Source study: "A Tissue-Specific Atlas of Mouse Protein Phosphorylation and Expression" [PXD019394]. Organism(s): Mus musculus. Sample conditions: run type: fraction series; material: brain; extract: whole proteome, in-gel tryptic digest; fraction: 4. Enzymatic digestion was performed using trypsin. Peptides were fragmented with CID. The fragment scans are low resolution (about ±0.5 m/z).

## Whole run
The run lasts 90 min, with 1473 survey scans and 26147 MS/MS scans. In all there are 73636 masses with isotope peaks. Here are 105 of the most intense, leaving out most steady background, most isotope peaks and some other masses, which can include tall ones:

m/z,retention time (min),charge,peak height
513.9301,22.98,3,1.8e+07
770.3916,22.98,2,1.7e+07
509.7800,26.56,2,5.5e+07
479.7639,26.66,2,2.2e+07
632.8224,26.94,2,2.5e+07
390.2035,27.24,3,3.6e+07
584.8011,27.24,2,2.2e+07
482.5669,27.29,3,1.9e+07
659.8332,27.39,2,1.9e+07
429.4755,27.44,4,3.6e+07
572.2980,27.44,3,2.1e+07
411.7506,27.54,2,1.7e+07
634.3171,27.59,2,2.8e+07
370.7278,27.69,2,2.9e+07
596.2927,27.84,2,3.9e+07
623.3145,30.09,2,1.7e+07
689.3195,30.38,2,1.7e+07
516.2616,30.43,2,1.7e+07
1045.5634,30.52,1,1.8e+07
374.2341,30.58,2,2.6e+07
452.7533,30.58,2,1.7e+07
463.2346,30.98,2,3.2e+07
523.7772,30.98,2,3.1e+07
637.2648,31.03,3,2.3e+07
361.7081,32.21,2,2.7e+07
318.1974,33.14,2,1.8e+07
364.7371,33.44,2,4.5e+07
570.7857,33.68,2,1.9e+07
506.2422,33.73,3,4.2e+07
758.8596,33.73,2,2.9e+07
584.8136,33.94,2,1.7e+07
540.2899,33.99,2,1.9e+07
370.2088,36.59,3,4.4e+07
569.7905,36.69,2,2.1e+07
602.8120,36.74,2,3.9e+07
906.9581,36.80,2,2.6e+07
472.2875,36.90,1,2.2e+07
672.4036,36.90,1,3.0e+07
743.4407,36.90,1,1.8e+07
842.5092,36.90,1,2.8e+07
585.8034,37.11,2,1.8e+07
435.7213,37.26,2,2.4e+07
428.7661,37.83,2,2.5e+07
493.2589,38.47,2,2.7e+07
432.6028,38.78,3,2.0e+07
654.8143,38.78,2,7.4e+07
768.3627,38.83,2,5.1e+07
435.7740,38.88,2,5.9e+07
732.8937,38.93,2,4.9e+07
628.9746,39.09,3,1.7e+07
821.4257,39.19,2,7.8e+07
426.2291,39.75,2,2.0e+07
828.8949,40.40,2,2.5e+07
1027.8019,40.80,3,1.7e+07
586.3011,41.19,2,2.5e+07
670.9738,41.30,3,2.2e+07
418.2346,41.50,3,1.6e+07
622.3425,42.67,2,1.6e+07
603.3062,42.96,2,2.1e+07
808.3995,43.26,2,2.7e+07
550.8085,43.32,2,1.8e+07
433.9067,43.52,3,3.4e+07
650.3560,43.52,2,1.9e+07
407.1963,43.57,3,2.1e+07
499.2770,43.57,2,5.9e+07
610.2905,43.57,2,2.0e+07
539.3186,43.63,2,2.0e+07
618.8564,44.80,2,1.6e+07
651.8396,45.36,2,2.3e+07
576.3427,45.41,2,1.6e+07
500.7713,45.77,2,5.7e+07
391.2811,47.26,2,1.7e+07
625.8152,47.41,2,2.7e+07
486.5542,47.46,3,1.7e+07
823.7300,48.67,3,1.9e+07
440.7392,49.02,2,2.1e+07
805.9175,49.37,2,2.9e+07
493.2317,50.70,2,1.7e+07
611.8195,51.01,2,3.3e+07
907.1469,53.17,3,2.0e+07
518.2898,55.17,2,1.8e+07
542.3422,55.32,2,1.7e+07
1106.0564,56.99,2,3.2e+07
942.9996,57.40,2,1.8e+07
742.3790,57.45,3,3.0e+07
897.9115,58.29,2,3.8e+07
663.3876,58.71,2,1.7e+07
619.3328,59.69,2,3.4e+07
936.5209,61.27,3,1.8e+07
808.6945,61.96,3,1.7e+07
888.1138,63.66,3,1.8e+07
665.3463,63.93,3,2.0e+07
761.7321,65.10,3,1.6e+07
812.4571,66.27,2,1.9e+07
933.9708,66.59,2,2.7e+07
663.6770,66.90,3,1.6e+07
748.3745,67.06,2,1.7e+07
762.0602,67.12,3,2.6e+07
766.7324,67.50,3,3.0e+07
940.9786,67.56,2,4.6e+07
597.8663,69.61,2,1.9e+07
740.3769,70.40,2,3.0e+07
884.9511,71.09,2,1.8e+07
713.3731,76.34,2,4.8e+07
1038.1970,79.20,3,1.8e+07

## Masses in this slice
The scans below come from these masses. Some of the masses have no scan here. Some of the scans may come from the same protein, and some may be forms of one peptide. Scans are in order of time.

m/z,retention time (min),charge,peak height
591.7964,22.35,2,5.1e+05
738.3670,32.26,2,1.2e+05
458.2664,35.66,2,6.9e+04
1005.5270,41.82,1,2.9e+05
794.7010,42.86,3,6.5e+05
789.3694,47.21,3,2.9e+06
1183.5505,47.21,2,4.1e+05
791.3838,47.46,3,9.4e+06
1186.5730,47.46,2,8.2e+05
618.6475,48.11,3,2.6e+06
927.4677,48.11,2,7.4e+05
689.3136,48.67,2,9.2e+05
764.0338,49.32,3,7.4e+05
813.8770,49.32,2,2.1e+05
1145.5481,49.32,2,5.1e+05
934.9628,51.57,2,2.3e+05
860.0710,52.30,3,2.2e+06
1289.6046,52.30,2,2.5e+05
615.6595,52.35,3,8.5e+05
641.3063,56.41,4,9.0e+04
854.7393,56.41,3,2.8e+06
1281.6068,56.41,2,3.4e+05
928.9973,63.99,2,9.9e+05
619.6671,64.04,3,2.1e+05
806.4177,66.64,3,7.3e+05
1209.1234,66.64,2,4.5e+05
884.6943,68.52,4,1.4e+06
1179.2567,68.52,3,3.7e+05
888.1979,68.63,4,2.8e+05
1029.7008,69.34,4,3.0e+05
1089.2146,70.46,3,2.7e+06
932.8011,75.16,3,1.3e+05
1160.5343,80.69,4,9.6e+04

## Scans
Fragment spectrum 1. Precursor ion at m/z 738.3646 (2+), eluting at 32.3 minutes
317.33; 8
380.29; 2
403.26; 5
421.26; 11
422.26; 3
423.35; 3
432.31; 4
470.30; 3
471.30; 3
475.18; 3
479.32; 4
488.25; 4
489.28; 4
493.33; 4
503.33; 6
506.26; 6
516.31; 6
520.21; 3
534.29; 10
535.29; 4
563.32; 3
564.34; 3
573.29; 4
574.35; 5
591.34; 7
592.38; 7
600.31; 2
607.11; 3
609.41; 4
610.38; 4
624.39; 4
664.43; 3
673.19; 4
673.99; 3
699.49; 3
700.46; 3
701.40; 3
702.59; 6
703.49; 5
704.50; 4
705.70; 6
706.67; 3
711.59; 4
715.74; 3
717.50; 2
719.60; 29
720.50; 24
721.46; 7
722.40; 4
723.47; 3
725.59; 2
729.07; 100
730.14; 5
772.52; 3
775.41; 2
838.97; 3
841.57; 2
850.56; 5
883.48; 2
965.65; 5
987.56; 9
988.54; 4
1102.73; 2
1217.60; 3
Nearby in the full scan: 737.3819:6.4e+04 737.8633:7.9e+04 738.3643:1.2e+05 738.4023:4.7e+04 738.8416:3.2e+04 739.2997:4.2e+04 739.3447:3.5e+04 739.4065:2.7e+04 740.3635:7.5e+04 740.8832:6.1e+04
Peak labels:
mz,ion
471.30,b4-NH3
488.25,b4
574.35,y5
729.07,p-H2O^2
850.56,y7
883.48,b7-H2O
987.56,y8
1217.60,y10
Suggested sequence: EKDDHFESVQLK picked at isotope +1 [0.99]
Protein: Endosome/lysosome-associated apoptosis and autophagy regulator family member 2 (Elapor2, Q3UZV7)

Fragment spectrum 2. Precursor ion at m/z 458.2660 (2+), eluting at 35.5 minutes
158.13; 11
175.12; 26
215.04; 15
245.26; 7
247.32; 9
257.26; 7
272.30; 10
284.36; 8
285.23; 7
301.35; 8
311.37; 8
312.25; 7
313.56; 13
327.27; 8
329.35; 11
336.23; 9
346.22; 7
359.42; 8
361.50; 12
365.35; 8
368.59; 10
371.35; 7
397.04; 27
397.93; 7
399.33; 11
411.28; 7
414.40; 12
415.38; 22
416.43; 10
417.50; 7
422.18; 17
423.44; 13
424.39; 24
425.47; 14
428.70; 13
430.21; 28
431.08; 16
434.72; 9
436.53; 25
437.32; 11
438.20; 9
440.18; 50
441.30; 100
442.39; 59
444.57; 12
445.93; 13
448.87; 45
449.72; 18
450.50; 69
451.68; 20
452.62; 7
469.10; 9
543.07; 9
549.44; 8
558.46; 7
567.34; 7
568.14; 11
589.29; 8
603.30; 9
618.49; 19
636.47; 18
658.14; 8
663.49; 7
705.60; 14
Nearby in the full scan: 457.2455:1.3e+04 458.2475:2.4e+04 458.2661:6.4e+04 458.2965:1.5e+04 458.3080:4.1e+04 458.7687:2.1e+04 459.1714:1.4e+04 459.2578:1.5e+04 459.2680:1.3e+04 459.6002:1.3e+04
Peak labels:
mz,ion
175.12,y1
424.39,b4-H2O
448.87,p-H2O^2
603.30,y5
Suggested sequence: AIKELGER [0.80]
Protein: Reticulon-3 (Rtn3, Q9ES97), if the peptide is right

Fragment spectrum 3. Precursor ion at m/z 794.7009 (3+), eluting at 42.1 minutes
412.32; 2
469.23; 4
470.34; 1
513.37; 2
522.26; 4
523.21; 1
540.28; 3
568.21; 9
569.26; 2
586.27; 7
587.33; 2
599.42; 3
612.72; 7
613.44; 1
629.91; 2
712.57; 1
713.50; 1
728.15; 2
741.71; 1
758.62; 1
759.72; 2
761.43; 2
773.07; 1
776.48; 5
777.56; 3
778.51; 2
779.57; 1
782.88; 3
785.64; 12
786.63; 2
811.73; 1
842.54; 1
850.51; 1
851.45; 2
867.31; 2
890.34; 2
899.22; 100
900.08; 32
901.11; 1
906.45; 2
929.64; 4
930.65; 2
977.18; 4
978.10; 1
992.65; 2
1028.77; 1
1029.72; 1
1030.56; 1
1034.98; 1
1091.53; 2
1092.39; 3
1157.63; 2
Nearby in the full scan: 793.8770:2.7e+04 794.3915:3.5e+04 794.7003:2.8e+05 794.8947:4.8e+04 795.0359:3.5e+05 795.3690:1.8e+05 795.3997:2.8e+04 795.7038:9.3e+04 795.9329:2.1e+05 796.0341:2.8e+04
Peak labels:
mz,ion
469.23,b6-H2O
470.34,b6-H2O 13C
568.21,b7-H2O
569.26,b7-H2O 13C
586.27,b7
587.33,b7 13C
761.43,y7
899.22,y17^2
977.18,y19^2
Suggested sequence: EAGGN(deam)GVPGSSQLHSELPGSM(ox)PEK [0.85]
Protein: Reticulon-3 (Rtn3, Q9ES97)

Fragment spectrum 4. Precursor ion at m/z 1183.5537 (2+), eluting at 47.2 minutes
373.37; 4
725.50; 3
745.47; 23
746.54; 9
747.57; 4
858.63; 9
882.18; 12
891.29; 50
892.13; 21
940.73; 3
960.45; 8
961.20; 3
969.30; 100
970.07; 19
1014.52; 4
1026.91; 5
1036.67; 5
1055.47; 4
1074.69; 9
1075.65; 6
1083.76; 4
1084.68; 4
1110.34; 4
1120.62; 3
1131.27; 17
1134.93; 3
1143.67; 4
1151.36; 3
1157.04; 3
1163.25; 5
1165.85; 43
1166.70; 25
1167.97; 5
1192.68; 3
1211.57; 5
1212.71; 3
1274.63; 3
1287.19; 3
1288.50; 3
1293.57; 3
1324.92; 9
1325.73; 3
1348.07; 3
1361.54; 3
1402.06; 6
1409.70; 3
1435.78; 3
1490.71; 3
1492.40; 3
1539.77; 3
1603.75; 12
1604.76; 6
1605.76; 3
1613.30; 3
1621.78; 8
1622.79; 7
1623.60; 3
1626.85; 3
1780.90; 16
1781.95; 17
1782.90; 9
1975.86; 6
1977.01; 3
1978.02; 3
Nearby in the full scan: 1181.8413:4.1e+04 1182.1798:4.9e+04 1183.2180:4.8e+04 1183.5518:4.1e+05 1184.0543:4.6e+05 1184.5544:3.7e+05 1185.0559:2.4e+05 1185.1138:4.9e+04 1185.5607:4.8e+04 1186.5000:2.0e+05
Against scan 3, this peptide measures about 15.99 Da lighter. Shifted by that mass, divided by the ion's charge: scan 3's y7 to 745.47, y17^2 to 891.29, y19^2 to 969.30.
Peak labels:
mz,ion
373.37,y3
745.47,y7
746.54,y7 13C
858.63,y8
882.18,y17-H2O^2
891.29,y17^2
940.73,y18^2
969.30,y19^2
1014.52,a12
1026.91,y20^2
1074.69,y10
1075.65,y10 13C
1083.76,y22^2
1211.57,y11
1212.71,y11 13C
1274.63,b14-H2O
1324.92,y12
1325.73,y12 13C
1435.78,y13-NH3
1490.71,b16-H2O
1539.77,y14
1603.75,b17-H2O
1621.78,b17
1622.79,b17 13C
1626.85,y15
1780.90,y17
1781.95,y17 13C
1975.86,b21-H2O
Suggested sequence: EAGGN(deam)GVPGSSQLHSELPGSMPEK [0.90]
Protein: Reticulon-3 (Rtn3, Q9ES97)

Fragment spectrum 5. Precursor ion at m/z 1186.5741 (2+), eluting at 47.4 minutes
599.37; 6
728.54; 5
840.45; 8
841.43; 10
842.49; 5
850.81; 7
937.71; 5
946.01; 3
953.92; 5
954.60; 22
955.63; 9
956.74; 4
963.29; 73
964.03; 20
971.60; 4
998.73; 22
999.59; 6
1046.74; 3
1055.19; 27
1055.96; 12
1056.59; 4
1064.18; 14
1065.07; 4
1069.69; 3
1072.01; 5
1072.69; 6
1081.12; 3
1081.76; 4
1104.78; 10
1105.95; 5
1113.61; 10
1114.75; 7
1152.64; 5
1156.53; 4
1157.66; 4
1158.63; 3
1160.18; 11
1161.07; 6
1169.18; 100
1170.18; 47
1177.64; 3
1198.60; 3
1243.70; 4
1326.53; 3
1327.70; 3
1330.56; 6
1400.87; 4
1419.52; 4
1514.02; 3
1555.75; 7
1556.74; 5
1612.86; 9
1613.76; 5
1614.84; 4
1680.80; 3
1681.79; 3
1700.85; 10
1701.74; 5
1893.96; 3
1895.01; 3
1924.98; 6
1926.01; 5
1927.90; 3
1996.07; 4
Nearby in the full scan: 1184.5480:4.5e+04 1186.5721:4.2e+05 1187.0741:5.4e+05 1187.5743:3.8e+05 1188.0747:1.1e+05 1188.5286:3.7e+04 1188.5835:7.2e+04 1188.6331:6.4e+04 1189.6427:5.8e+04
Peak labels:
mz,ion
599.37,y5
728.54,y6
841.43,y7
842.49,y7 13C
954.60,y8
955.63,y8 13C
963.29,y18^2
998.73,y19^2
1055.19,b20-H2O^2
1064.18,b20^2
1069.69,y9
1072.01,y20^2
1104.78,b21-H2O^2
1113.61,b21^2 or y21-H2O^2
1156.53,y10
1177.64,p-H2O^2
1198.60,b12-H2O
1243.70,y11
1555.75,y14
1556.74,y14 13C
1612.86,y15
1613.76,y15 13C
1893.96,b18-NH3
1895.01,b18-NH3 13C
1924.98,y18
1926.01,y18 13C
1996.07,y19
Suggested sequence: QTFAPQSGPQSSSDILEHTDVK [0.99]
Protein: Reticulon-3 (Rtn3, Q9ES97)

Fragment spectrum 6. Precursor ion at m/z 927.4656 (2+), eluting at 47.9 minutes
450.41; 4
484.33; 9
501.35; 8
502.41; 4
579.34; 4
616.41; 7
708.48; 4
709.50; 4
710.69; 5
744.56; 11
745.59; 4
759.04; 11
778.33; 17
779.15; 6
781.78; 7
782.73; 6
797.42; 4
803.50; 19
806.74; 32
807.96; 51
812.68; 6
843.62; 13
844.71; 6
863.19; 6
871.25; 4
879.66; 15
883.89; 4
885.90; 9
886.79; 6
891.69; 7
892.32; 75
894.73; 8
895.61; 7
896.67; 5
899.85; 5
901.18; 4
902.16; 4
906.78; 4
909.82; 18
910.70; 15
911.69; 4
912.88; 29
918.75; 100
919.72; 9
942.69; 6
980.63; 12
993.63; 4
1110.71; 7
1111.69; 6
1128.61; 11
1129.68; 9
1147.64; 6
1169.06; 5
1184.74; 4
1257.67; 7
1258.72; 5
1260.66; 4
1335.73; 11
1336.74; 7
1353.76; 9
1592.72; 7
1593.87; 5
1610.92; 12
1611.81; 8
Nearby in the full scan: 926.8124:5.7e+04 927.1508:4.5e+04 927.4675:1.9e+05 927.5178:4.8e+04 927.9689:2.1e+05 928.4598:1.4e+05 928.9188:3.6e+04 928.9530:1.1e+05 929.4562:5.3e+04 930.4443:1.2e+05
Peak labels:
mz,ion
450.41,b5-H2O
484.33,y4-NH3
501.35,y4
579.34,b6-H2O
616.41,y5
708.48,b7-H2O
744.56,y6
745.59,y6 13C
778.33,y13^2
806.74,y14^2
843.62,y7
844.71,y7 13C
863.19,y15^2
918.75,p-H2O^2
942.69,y8
993.63,b9-H2O
1128.61,y9
1129.68,y9 13C
1257.67,y10
1258.72,y10 13C
1335.73,b12-H2O
1353.76,b12
1592.72,b14-H2O
1610.92,b14
Suggested sequence: EIGPAEEWVVKDQEPK [0.99]
Protein: Reticulon-3 (Rtn3, Q9ES97)

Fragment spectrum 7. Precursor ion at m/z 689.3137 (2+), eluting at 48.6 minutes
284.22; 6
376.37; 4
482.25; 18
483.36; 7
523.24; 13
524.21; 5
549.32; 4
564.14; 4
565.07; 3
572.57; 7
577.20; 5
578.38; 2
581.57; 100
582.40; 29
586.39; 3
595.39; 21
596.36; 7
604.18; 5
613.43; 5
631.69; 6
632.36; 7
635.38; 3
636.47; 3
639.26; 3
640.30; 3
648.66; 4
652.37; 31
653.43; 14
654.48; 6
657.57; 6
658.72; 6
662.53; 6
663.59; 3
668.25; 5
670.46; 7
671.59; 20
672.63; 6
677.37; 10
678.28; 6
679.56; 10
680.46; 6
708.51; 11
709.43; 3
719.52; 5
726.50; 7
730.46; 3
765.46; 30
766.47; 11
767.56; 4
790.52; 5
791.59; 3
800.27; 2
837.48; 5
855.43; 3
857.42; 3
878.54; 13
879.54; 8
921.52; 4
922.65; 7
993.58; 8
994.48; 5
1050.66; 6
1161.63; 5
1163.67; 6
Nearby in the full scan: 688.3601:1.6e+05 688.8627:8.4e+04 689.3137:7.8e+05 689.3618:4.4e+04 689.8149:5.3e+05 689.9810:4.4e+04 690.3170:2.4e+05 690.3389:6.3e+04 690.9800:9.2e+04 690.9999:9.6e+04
Peak labels:
mz,ion
376.37,y3
482.25,b5-H2O
483.36,b5-H2O 13C
523.24,y4
524.21,y4 13C
581.57,y10^2
595.39,b6-H2O
596.36,b6-H2O 13C
613.43,b6
635.38,y5-NH3
652.37,y5
653.43,y5 13C
708.51,b7-H2O
709.43,b7-H2O 13C
726.50,b7
765.46,y6
766.47,y6 13C
837.48,b8-H2O
855.43,b8
878.54,y7
879.54,y7 13C
993.58,y8
994.48,y8 13C
1161.63,y10
Suggested sequence: ESPADLLEM(ox)NDK [0.99]
Protein: Reticulon-3 (Rtn3, Q9ES97)

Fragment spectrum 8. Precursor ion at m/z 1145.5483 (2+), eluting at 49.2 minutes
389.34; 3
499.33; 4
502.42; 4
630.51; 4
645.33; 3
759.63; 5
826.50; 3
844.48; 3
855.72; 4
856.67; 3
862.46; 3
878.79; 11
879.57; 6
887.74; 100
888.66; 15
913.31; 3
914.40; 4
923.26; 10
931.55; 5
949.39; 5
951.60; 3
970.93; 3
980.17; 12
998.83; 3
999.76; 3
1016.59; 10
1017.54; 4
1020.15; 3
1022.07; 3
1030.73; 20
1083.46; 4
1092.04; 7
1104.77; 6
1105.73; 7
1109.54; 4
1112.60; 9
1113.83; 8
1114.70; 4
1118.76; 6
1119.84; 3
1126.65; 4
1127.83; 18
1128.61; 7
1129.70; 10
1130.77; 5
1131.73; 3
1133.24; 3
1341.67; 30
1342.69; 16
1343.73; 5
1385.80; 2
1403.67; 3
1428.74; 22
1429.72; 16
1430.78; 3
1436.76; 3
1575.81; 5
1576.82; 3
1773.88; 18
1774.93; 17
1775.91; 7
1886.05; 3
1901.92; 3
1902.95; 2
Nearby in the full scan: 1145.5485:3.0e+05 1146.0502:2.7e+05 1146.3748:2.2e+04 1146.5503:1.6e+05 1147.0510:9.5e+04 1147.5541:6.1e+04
Peak labels:
mz,ion
499.33,b6-H2O
502.42,y4
630.51,y5
844.48,b9-H2O
862.46,b9
887.74,y15^2
923.26,y16^2
931.55,b10-H2O
949.39,b10
951.60,y17^2
980.17,y18^2
1016.59,y8
1017.54,y8 13C
1030.73,y19^2
1112.60,y9-NH3
1129.70,y9
1130.77,y9 13C
1341.67,y11
1342.69,y11 13C
1403.67,b14
1428.74,y12
1429.72,y12 13C
1575.81,y13
1576.82,y13 13C
1773.88,y15
1774.93,y15 13C
Suggested sequence: ETTGGAPTM(ox)SPDLEQEQLTIR [0.99]
Protein: Reticulon-3 (Rtn3, Q9ES97)

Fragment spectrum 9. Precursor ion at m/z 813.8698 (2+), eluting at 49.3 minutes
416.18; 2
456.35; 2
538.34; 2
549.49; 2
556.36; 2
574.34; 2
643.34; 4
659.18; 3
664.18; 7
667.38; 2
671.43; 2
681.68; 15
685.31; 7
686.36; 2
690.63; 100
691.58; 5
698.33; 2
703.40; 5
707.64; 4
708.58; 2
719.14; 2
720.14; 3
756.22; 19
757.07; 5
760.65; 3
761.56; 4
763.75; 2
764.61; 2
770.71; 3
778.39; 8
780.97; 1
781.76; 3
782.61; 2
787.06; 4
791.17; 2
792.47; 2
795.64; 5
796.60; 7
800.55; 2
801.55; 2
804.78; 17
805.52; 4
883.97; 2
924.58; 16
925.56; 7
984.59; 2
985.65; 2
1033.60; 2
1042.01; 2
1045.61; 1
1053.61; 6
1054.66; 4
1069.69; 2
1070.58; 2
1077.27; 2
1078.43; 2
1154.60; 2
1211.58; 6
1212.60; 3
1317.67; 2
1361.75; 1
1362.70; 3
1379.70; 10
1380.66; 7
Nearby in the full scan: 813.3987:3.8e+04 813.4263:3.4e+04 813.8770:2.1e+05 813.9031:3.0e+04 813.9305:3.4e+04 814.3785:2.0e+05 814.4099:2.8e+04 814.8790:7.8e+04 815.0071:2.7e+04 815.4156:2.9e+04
Peak labels:
mz,ion
556.36,b6-H2O
643.34,y5
681.68,y13-H2O^2
685.31,b7-H2O
686.36,b7-H2O 13C
690.63,y13^2
703.40,b7
756.22,y6
757.07,y6 13C
804.78,p-H2O^2
924.58,y8
925.56,y8 13C
1053.61,y9
1054.66,y9 13C
1154.60,y10
1211.58,y11
1212.60,y11 13C
1362.70,y13-NH3
1379.70,y13
1380.66,y13 13C
Suggested sequence: SC(cam)PAGTEPALGFEYK [0.90]
Protein: Endosome/lysosome-associated apoptosis and autophagy regulator family member 2 (Elapor2, Q3UZV7)

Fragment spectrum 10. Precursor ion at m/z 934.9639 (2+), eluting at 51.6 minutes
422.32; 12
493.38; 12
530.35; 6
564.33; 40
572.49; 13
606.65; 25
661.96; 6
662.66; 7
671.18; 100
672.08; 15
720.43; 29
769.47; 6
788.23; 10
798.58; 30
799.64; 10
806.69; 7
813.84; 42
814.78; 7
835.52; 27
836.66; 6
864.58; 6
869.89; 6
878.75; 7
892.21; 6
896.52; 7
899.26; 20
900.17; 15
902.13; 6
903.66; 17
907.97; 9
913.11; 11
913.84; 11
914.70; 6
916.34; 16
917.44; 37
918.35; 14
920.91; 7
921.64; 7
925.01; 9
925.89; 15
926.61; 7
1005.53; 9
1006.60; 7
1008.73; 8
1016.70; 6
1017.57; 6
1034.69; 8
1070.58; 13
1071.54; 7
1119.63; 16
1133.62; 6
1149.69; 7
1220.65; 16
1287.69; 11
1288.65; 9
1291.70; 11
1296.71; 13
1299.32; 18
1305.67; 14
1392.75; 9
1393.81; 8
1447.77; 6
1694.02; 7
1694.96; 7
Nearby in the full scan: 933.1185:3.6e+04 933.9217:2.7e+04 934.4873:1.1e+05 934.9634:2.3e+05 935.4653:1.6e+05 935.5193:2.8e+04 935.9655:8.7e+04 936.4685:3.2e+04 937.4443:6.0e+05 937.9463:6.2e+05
Peak labels:
mz,ion
422.32,y3
493.38,y4
564.33,y5
720.43,y7
835.52,y8
864.58,b8
878.75,y17^2
917.44,y9-NH3 or b9-H2O
925.89,p-H2O^2
1005.53,y10
1016.70,b10-H2O
1034.69,b10
1119.63,y11
1149.69,b11
1220.65,y12
1287.69,b13-H2O
1288.65,b13-H2O 13C
1291.70,y13
1305.67,b13
1392.75,y14
1393.81,y14 13C
1447.77,b15
Suggested sequence: IYSITATNAVDGVAASC(cam)R [0.99]
Protein: Endosome/lysosome-associated apoptosis and autophagy regulator family member 2 (Elapor2, Q3UZV7)

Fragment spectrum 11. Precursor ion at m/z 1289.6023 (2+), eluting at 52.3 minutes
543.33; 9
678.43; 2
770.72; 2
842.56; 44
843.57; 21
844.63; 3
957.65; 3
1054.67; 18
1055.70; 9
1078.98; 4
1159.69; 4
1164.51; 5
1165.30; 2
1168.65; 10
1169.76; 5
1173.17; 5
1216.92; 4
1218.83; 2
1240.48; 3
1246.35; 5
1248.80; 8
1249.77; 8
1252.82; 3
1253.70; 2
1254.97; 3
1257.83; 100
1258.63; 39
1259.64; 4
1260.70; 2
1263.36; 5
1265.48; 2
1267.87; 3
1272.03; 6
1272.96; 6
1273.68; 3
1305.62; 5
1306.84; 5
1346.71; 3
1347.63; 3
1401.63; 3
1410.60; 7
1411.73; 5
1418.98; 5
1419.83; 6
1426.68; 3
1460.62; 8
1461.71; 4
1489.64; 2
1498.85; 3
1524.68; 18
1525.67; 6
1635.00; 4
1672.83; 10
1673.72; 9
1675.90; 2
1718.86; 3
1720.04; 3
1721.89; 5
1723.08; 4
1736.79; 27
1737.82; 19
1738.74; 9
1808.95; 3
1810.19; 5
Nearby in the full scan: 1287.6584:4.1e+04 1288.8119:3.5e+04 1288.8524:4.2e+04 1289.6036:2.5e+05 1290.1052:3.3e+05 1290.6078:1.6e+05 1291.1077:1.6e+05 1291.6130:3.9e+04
Peak labels:
mz,ion
543.33,y5
842.56,y8
843.57,y8 13C
957.65,y9
1054.67,y10
1055.70,y10 13C
1168.65,y11
1169.76,y11 13C
1273.68,b12
1305.62,y12
1410.60,b13
1411.73,b13 13C
1524.68,b14
1525.67,b14 13C
1718.86,b16-H2O
1720.04,b16-H2O 13C
1721.89,y16
1723.08,y16 13C
1736.79,b16
1737.82,b16 13C
1808.95,y17
Suggested sequence: SM(ox)TSSFLSSSEIHNPDPTTPLGEK [0.99]
Protein: Reticulon-3 (Rtn3, Q9ES97)

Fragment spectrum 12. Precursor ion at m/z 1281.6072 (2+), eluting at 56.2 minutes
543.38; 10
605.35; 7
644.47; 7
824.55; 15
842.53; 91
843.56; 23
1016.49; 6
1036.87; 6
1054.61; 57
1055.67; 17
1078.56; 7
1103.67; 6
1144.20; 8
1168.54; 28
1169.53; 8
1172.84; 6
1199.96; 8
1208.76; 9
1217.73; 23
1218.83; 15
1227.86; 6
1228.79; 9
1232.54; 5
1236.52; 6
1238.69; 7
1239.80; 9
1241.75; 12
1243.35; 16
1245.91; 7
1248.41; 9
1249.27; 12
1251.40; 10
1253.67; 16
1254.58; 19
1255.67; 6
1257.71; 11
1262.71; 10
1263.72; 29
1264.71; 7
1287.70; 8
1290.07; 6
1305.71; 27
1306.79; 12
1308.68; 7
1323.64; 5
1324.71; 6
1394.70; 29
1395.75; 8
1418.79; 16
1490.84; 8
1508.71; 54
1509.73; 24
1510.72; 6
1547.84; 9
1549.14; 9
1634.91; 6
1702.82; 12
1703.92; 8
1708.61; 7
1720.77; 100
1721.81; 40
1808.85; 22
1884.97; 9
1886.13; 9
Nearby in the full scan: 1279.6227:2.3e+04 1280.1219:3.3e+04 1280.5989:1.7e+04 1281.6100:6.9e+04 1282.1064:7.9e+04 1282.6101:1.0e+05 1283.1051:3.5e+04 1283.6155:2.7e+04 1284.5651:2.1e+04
Relative to scan 11, the neutral mass is about 15.99 Da lighter. Recurring here: scan 11's y5, y8, y10, y11, y12 and y17. Moved by the same mass: that scan's b12 to 1257.71, b13 to 1394.70, b14 to 1508.71, b16 to 1720.77.
Peak labels:
mz,ion
543.38,y5
644.47,y6
824.55,y8-H2O
842.53,y8
843.56,y8 13C
1054.61,y10
1055.67,y10 13C
1078.56,y20^2
1144.20,b22^2
1168.54,y11
1169.53,y11 13C
1172.84,y22^2
1208.76,b23^2
1257.71,b12
1287.70,y12-H2O
1305.71,y12
1306.79,y12 13C
1394.70,b13
1395.75,b13 13C
1418.79,y13
1490.84,b14-H2O
1508.71,b14
1509.73,b14 13C
1547.84,y14
1634.91,y15
1702.82,b16-H2O
1720.77,b16
1808.85,y17
Suggested sequence: SMTSSFLSSSEIHNPDPTTPLGEK [0.99]
Protein: Reticulon-3 (Rtn3, Q9ES97)

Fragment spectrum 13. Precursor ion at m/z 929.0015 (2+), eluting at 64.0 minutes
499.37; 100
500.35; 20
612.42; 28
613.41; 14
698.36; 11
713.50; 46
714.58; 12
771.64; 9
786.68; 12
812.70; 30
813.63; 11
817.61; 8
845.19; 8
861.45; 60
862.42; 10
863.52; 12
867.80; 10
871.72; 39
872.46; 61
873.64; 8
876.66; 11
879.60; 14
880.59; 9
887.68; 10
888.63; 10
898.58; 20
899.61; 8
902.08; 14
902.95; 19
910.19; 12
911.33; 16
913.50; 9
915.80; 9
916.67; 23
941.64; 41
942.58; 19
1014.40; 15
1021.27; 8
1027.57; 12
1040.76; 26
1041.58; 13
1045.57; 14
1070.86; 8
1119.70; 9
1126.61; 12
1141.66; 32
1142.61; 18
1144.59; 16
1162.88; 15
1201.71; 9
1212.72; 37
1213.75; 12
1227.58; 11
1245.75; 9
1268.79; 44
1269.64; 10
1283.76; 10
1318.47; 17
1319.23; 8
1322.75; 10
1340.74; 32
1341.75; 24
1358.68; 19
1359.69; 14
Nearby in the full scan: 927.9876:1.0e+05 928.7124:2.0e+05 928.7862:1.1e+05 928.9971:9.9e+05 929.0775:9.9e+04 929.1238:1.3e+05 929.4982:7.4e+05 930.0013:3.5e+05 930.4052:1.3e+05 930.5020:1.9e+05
Peak labels:
mz,ion
499.37,y4
500.35,y4 13C
612.42,y5
613.41,y5 13C
698.36,b8-H2O
713.50,y6
786.68,y16^2
812.70,y7
813.63,y7 13C
898.58,b10-H2O
899.61,b10-H2O 13C
941.64,y8
942.58,y8 13C
1027.57,b11-H2O
1040.76,y9
1041.58,y9 13C
1045.57,b11
1126.61,b12-H2O
1141.66,y10
1142.61,y10 13C
1144.59,b12
1212.72,y11
1213.75,y11 13C
1227.58,b13-H2O
1245.75,b13
1283.76,y12
1322.75,y13-H2O
1340.74,y13
1341.75,y13 13C
1358.68,b14
1359.69,b14 13C
Suggested sequence: WVSGSGAATVEVTLPNLR [0.99]
Protein: Reticulon-3 (Rtn3, Q9ES97)

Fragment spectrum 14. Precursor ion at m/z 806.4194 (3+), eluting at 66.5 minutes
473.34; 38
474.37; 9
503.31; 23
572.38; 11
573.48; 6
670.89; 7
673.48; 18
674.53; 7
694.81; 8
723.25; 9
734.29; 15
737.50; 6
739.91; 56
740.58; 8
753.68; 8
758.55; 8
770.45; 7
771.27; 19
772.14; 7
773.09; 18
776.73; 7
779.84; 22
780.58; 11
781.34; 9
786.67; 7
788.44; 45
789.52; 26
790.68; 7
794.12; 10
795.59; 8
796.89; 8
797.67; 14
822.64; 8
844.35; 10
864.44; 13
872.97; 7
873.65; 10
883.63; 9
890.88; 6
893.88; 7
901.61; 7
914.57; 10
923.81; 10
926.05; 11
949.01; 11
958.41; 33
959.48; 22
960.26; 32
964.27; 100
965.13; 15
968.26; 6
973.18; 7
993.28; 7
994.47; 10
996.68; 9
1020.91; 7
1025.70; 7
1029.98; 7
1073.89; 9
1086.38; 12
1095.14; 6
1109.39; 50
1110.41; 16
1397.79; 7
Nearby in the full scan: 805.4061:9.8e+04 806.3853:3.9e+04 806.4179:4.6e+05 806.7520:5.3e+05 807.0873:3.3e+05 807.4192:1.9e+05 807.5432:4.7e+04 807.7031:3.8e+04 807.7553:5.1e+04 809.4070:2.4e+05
Peak labels:
mz,ion
473.34,y5
474.37,y5 13C
503.31,b5
572.38,y6
670.89,b13^2
673.48,y7
674.53,y7 13C
773.09,b15^2
786.67,y8
872.97,b17^2
873.65,y9
883.63,b9
914.57,b18-H2O^2
923.81,b18^2
958.41,y19^2
964.27,b19-H2O^2
973.18,b19^2
996.68,b10
1397.79,b14
Suggested sequence: VC(pam)SAAPPSVLNETGFSLTVPASAK [0.35]
Protein: Reticulon-3 (Rtn3, Q9ES97), if the peptide is right

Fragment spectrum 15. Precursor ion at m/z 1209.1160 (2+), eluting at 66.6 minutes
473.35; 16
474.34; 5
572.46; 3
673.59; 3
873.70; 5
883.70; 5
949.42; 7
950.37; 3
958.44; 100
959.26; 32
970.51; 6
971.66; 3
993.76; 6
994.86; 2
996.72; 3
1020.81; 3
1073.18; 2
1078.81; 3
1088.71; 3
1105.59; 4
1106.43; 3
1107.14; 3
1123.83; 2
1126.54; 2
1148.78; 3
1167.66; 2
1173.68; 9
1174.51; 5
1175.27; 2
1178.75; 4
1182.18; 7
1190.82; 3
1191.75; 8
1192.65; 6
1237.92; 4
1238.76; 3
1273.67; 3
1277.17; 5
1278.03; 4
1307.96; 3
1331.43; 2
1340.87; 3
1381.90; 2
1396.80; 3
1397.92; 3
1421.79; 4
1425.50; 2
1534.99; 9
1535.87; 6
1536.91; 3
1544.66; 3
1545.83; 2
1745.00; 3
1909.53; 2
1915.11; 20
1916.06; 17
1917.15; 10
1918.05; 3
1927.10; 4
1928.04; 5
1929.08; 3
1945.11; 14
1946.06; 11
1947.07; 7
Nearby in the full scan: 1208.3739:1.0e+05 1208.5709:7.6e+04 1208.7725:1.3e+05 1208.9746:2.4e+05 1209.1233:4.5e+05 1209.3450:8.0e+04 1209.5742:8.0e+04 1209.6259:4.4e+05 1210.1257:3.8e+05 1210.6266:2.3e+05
Peak labels:
mz,ion
473.35,y5
474.34,y5 13C
673.59,y7
873.70,y9
883.70,b9
958.44,y19^2
993.76,y20^2
996.72,b10
1020.81,y10
1178.75,y12
1307.96,y13
1340.87,b13
1421.79,y14
1534.99,y15
1535.87,y15 13C
1745.00,b17
1915.11,y19
1916.06,y19 13C
1927.10,b19-H2O
1945.11,b19
1946.06,b19 13C
Suggested sequence: VC(pam)SAAPPSVLNETGFSLTVPASAK [0.70]
Protein: Reticulon-3 (Rtn3, Q9ES97), if the peptide is right

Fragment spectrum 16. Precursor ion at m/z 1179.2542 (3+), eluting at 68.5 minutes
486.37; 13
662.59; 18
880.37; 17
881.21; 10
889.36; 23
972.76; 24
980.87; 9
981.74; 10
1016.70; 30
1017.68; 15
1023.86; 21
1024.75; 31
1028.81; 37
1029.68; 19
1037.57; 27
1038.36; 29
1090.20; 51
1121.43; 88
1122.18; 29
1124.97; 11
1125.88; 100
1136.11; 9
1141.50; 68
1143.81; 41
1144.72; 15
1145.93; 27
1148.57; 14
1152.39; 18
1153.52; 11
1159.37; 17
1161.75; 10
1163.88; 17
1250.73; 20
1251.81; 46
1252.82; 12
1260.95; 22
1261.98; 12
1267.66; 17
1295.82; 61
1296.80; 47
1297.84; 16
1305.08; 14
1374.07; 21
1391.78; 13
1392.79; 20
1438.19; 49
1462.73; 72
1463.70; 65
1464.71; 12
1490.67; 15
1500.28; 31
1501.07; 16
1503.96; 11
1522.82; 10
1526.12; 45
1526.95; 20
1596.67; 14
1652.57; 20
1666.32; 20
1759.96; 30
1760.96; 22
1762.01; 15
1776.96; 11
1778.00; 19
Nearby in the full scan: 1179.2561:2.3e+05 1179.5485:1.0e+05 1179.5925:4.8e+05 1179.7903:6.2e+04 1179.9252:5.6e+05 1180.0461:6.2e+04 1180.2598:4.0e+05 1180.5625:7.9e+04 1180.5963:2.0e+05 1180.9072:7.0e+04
Peak labels:
mz,ion
486.37,b4
662.59,y6
889.36,b17^2
1016.70,y9
1017.68,y9 13C
1024.75,b10
1028.81,b20-H2O^2
1037.57,b20^2
1121.43,y20^2
1125.88,b11
1143.81,b22^2
1163.88,y10
1250.73,y11
1251.81,b24-H2O^2
1260.95,b24^2
1295.82,b13
1296.80,b13 13C
1374.07,b26^2
1392.79,b14
1438.19,b27^2
1462.73,y13
1463.70,y13 13C
1490.67,y28^2
1526.12,y29^2
1759.96,y16
1760.96,y16 13C
1776.96,b17
Suggested sequence: DRVDAPVSLATGIPC(cam)SHPSIPDSFPEQPAFLSK [0.90]
Protein: Reticulon-3 (Rtn3, Q9ES97)

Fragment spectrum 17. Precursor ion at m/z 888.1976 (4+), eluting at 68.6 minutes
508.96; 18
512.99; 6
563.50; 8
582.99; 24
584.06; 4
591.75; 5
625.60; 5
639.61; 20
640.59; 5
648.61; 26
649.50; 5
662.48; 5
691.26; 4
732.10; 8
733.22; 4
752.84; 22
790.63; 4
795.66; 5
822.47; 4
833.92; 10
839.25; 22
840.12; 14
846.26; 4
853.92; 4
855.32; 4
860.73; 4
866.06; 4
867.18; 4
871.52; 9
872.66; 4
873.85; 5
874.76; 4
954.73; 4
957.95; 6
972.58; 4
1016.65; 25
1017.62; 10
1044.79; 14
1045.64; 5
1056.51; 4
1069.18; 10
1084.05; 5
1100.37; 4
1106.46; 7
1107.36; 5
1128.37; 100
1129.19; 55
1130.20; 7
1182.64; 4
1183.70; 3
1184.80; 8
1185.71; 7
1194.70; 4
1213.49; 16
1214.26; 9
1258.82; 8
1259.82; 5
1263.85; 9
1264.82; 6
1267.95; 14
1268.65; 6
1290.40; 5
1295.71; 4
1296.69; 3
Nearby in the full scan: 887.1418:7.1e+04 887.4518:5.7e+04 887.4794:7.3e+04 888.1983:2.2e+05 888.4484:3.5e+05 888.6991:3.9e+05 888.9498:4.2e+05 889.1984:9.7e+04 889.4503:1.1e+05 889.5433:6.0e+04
Peak labels: none made
Suggested sequence: unassigned

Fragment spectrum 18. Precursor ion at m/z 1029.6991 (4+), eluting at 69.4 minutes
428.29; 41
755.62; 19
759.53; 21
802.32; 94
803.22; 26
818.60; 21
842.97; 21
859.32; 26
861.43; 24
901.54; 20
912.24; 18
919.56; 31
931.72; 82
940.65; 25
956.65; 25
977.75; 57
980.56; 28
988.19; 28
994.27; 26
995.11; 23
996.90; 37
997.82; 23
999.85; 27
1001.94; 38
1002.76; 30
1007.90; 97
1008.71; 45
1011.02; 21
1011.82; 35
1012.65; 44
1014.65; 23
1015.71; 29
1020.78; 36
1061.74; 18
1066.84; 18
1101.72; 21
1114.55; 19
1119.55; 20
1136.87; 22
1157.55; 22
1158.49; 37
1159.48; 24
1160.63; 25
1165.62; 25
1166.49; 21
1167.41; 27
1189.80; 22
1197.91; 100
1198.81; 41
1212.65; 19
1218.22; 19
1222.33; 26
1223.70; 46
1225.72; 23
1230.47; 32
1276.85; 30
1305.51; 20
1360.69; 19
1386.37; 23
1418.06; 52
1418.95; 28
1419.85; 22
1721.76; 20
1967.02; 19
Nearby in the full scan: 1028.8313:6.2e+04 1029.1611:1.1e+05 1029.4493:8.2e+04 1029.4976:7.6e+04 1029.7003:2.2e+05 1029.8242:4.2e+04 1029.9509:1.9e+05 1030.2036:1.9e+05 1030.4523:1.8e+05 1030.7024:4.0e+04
Peak labels:
mz,ion
428.29,y4
759.53,y7
861.43,b17^2
912.24,b9
919.56,y8
999.85,y19^2
1014.65,y9-H2O
1119.55,y10
1158.49,b11
1159.48,b11 13C
1197.91,y23^2
1218.22,b24-H2O^2
1305.51,y25^2
1721.76,b17
Suggested sequence: SC(cam)GSSC(cam)ADSFVSSSSSQPVSIFSTSQAGLSSLC(cam)SDEPPSK picked at isotope +1 [0.50]; SC(cam)GSSC(cam)ADSFVSSSSSQPVSIFSTSQ(deam)AGLSSLC(cam)SDEPPSK [0.35]
Protein: Reticulon-3 (Rtn3, Q9ES97)

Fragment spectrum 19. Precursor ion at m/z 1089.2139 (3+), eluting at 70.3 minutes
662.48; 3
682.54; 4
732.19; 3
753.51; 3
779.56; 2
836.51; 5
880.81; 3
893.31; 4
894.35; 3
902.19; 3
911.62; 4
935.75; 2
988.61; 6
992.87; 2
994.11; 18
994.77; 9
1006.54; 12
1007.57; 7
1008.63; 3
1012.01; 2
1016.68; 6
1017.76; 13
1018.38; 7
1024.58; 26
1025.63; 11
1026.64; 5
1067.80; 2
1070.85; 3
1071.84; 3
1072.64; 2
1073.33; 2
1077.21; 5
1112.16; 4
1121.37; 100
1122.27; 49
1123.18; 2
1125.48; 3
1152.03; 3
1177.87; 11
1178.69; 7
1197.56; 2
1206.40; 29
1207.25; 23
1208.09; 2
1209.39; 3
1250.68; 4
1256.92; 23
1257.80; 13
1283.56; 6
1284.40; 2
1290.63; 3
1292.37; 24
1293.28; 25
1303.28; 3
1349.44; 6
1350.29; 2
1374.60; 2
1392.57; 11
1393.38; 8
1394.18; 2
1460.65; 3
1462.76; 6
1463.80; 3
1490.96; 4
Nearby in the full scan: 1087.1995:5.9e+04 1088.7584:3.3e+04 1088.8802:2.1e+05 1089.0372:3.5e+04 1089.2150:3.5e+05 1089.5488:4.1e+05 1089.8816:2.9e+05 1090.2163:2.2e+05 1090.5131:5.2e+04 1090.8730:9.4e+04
Peak labels: none made
Suggested sequence: none found

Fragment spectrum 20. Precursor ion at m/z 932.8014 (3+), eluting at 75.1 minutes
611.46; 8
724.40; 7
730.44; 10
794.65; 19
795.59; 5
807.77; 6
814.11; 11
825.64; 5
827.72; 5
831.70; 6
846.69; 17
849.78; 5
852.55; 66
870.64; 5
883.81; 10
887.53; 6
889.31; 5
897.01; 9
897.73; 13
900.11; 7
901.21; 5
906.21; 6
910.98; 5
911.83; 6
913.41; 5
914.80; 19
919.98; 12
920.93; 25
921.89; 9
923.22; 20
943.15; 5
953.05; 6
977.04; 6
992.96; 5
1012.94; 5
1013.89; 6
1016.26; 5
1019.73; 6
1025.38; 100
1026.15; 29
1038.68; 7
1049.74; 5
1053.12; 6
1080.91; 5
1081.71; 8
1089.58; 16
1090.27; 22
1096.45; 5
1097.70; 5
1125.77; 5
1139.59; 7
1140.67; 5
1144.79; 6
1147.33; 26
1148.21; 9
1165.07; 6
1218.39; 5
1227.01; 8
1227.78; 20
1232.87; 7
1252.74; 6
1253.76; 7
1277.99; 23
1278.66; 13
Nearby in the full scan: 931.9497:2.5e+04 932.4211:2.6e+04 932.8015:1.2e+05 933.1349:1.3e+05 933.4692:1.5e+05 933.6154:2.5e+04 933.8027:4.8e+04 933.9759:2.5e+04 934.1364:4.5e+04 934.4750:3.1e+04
Peak labels:
mz,ion
852.55,y22^3
919.98,y16^2
1025.38,y18^2
1089.58,y19^2
1125.77,y10
1147.33,y20^2
1277.99,y22^2
Suggested sequence: LETC(cam)DEPLWNIQATIELQTSHVAK [0.90]
Protein: Calsyntenin-3 (Clstn3, Q99JH7)

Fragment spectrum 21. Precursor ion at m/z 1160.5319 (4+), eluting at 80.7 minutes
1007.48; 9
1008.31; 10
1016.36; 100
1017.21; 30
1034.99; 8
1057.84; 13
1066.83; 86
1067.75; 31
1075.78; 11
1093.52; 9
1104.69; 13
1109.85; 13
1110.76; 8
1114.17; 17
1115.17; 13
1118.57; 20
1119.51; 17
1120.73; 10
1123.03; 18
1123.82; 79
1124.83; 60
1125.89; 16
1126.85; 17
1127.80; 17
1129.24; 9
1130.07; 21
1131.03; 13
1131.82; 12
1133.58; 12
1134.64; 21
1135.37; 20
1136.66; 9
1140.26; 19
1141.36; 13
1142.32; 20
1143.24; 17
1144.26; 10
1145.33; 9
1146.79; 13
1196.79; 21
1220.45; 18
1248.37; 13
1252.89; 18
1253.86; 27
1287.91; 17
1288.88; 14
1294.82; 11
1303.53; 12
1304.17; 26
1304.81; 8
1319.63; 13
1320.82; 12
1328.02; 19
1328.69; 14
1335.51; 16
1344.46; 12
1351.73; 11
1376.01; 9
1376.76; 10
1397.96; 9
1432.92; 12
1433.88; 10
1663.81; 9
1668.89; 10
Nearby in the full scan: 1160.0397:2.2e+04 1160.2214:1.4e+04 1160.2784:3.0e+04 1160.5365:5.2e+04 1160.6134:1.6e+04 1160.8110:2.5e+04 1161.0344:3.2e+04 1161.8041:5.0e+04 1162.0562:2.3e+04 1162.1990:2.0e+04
Peak labels:
mz,ion
1016.36,y18^2 or a10
1123.82,y20^2
1133.58,y10
1196.79,b20^2
1248.37,y11
1303.53,b22^2
1335.51,b12
1663.81,b15
Suggested sequence: VEAIDGDC(cam)SPQYSQIC(cam)YYEILTPN(deam)TPFLIDNDGNIENTEK picked at isotope +2 [0.25]; VEAIDGDC(cam)SPQYSQIC(cam)YYEILTPNTPFLIDNDGNIENTEK picked at isotope +3 [0.25]
Protein: Calsyntenin-3 (Clstn3, Q99JH7), if the peptide is right

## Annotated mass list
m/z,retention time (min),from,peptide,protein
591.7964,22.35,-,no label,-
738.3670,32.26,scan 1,EKDDHFESVQLK picked at isotope +1,Elapor2
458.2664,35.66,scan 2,AIKELGER (uncertain),"Rtn3, if the peptide is right"
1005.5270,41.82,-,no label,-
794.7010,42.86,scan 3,EAGGN(deam)GVPGSSQLHSELPGSM(ox)PEK,Rtn3
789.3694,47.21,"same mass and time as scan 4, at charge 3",EAGGN(deam)GVPGSSQLHSELPGSMPEK,Rtn3
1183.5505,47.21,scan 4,EAGGN(deam)GVPGSSQLHSELPGSMPEK,Rtn3
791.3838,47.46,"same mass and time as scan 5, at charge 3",QTFAPQSGPQSSSDILEHTDVK,Rtn3
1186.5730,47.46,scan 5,QTFAPQSGPQSSSDILEHTDVK,Rtn3
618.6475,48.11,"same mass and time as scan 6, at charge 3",EIGPAEEWVVKDQEPK,Rtn3
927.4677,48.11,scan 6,EIGPAEEWVVKDQEPK,Rtn3
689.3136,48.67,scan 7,ESPADLLEM(ox)NDK,Rtn3
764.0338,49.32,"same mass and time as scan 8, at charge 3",ETTGGAPTM(ox)SPDLEQEQLTIR,Rtn3
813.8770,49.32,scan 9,SC(cam)PAGTEPALGFEYK,Elapor2
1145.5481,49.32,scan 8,ETTGGAPTM(ox)SPDLEQEQLTIR,Rtn3
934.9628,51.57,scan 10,IYSITATNAVDGVAASC(cam)R,Elapor2
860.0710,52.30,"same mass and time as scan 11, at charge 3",SM(ox)TSSFLSSSEIHNPDPTTPLGEK,Rtn3
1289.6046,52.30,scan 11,SM(ox)TSSFLSSSEIHNPDPTTPLGEK,Rtn3
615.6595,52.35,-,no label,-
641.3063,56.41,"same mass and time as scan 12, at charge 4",SMTSSFLSSSEIHNPDPTTPLGEK,Rtn3
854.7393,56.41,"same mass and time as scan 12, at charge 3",SMTSSFLSSSEIHNPDPTTPLGEK,Rtn3
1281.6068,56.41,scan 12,SMTSSFLSSSEIHNPDPTTPLGEK,Rtn3
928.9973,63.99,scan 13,WVSGSGAATVEVTLPNLR,Rtn3
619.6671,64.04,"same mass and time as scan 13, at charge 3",WVSGSGAATVEVTLPNLR,Rtn3
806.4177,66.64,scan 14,VC(pam)SAAPPSVLNETGFSLTVPASAK (only a guess),"Rtn3, if the peptide is right"
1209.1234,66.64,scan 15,VC(pam)SAAPPSVLNETGFSLTVPASAK (uncertain),"Rtn3, if the peptide is right"
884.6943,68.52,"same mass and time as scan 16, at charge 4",DRVDAPVSLATGIPC(cam)SHPSIPDSFPEQPAFLSK,Rtn3
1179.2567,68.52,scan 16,DRVDAPVSLATGIPC(cam)SHPSIPDSFPEQPAFLSK,Rtn3
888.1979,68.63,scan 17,no label,-
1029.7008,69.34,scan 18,SC(cam)GSSC(cam)ADSFVSSSSSQPVSIFSTSQAGLSSLC(cam)SDEPPSK picked at isotope +1 (uncertain),Rtn3
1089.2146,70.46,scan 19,no label,-
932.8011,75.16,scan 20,LETC(cam)DEPLWNIQATIELQTSHVAK,Clstn3
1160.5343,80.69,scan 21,VEAIDGDC(cam)SPQYSQIC(cam)YYEILTPN(deam)TPFLIDNDGNIENTEK picked at isotope +2 (only a guess),"Clstn3, if the peptide is right"

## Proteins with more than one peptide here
- Scans 1, 9 and 10: 3 peptides of Endosome/lysosome-associated apoptosis and autophagy regulator family member 2 (Elapor2, Q3UZV7). These scans cover residues 426-440, 587-604 and 1010-1021 of its 1028 residues.
- Scans 3, 4, 5, 6, 7, 8, 11, 12, 13, 16 and 18: 9 peptides of Reticulon-3 (Rtn3, Q9ES97). These scans cover residues 42-105, 139-187, 269-280, 410-451, 664-684 and 710-731 of its 964 residues. Scans 2, 14 and 15 may belong here too.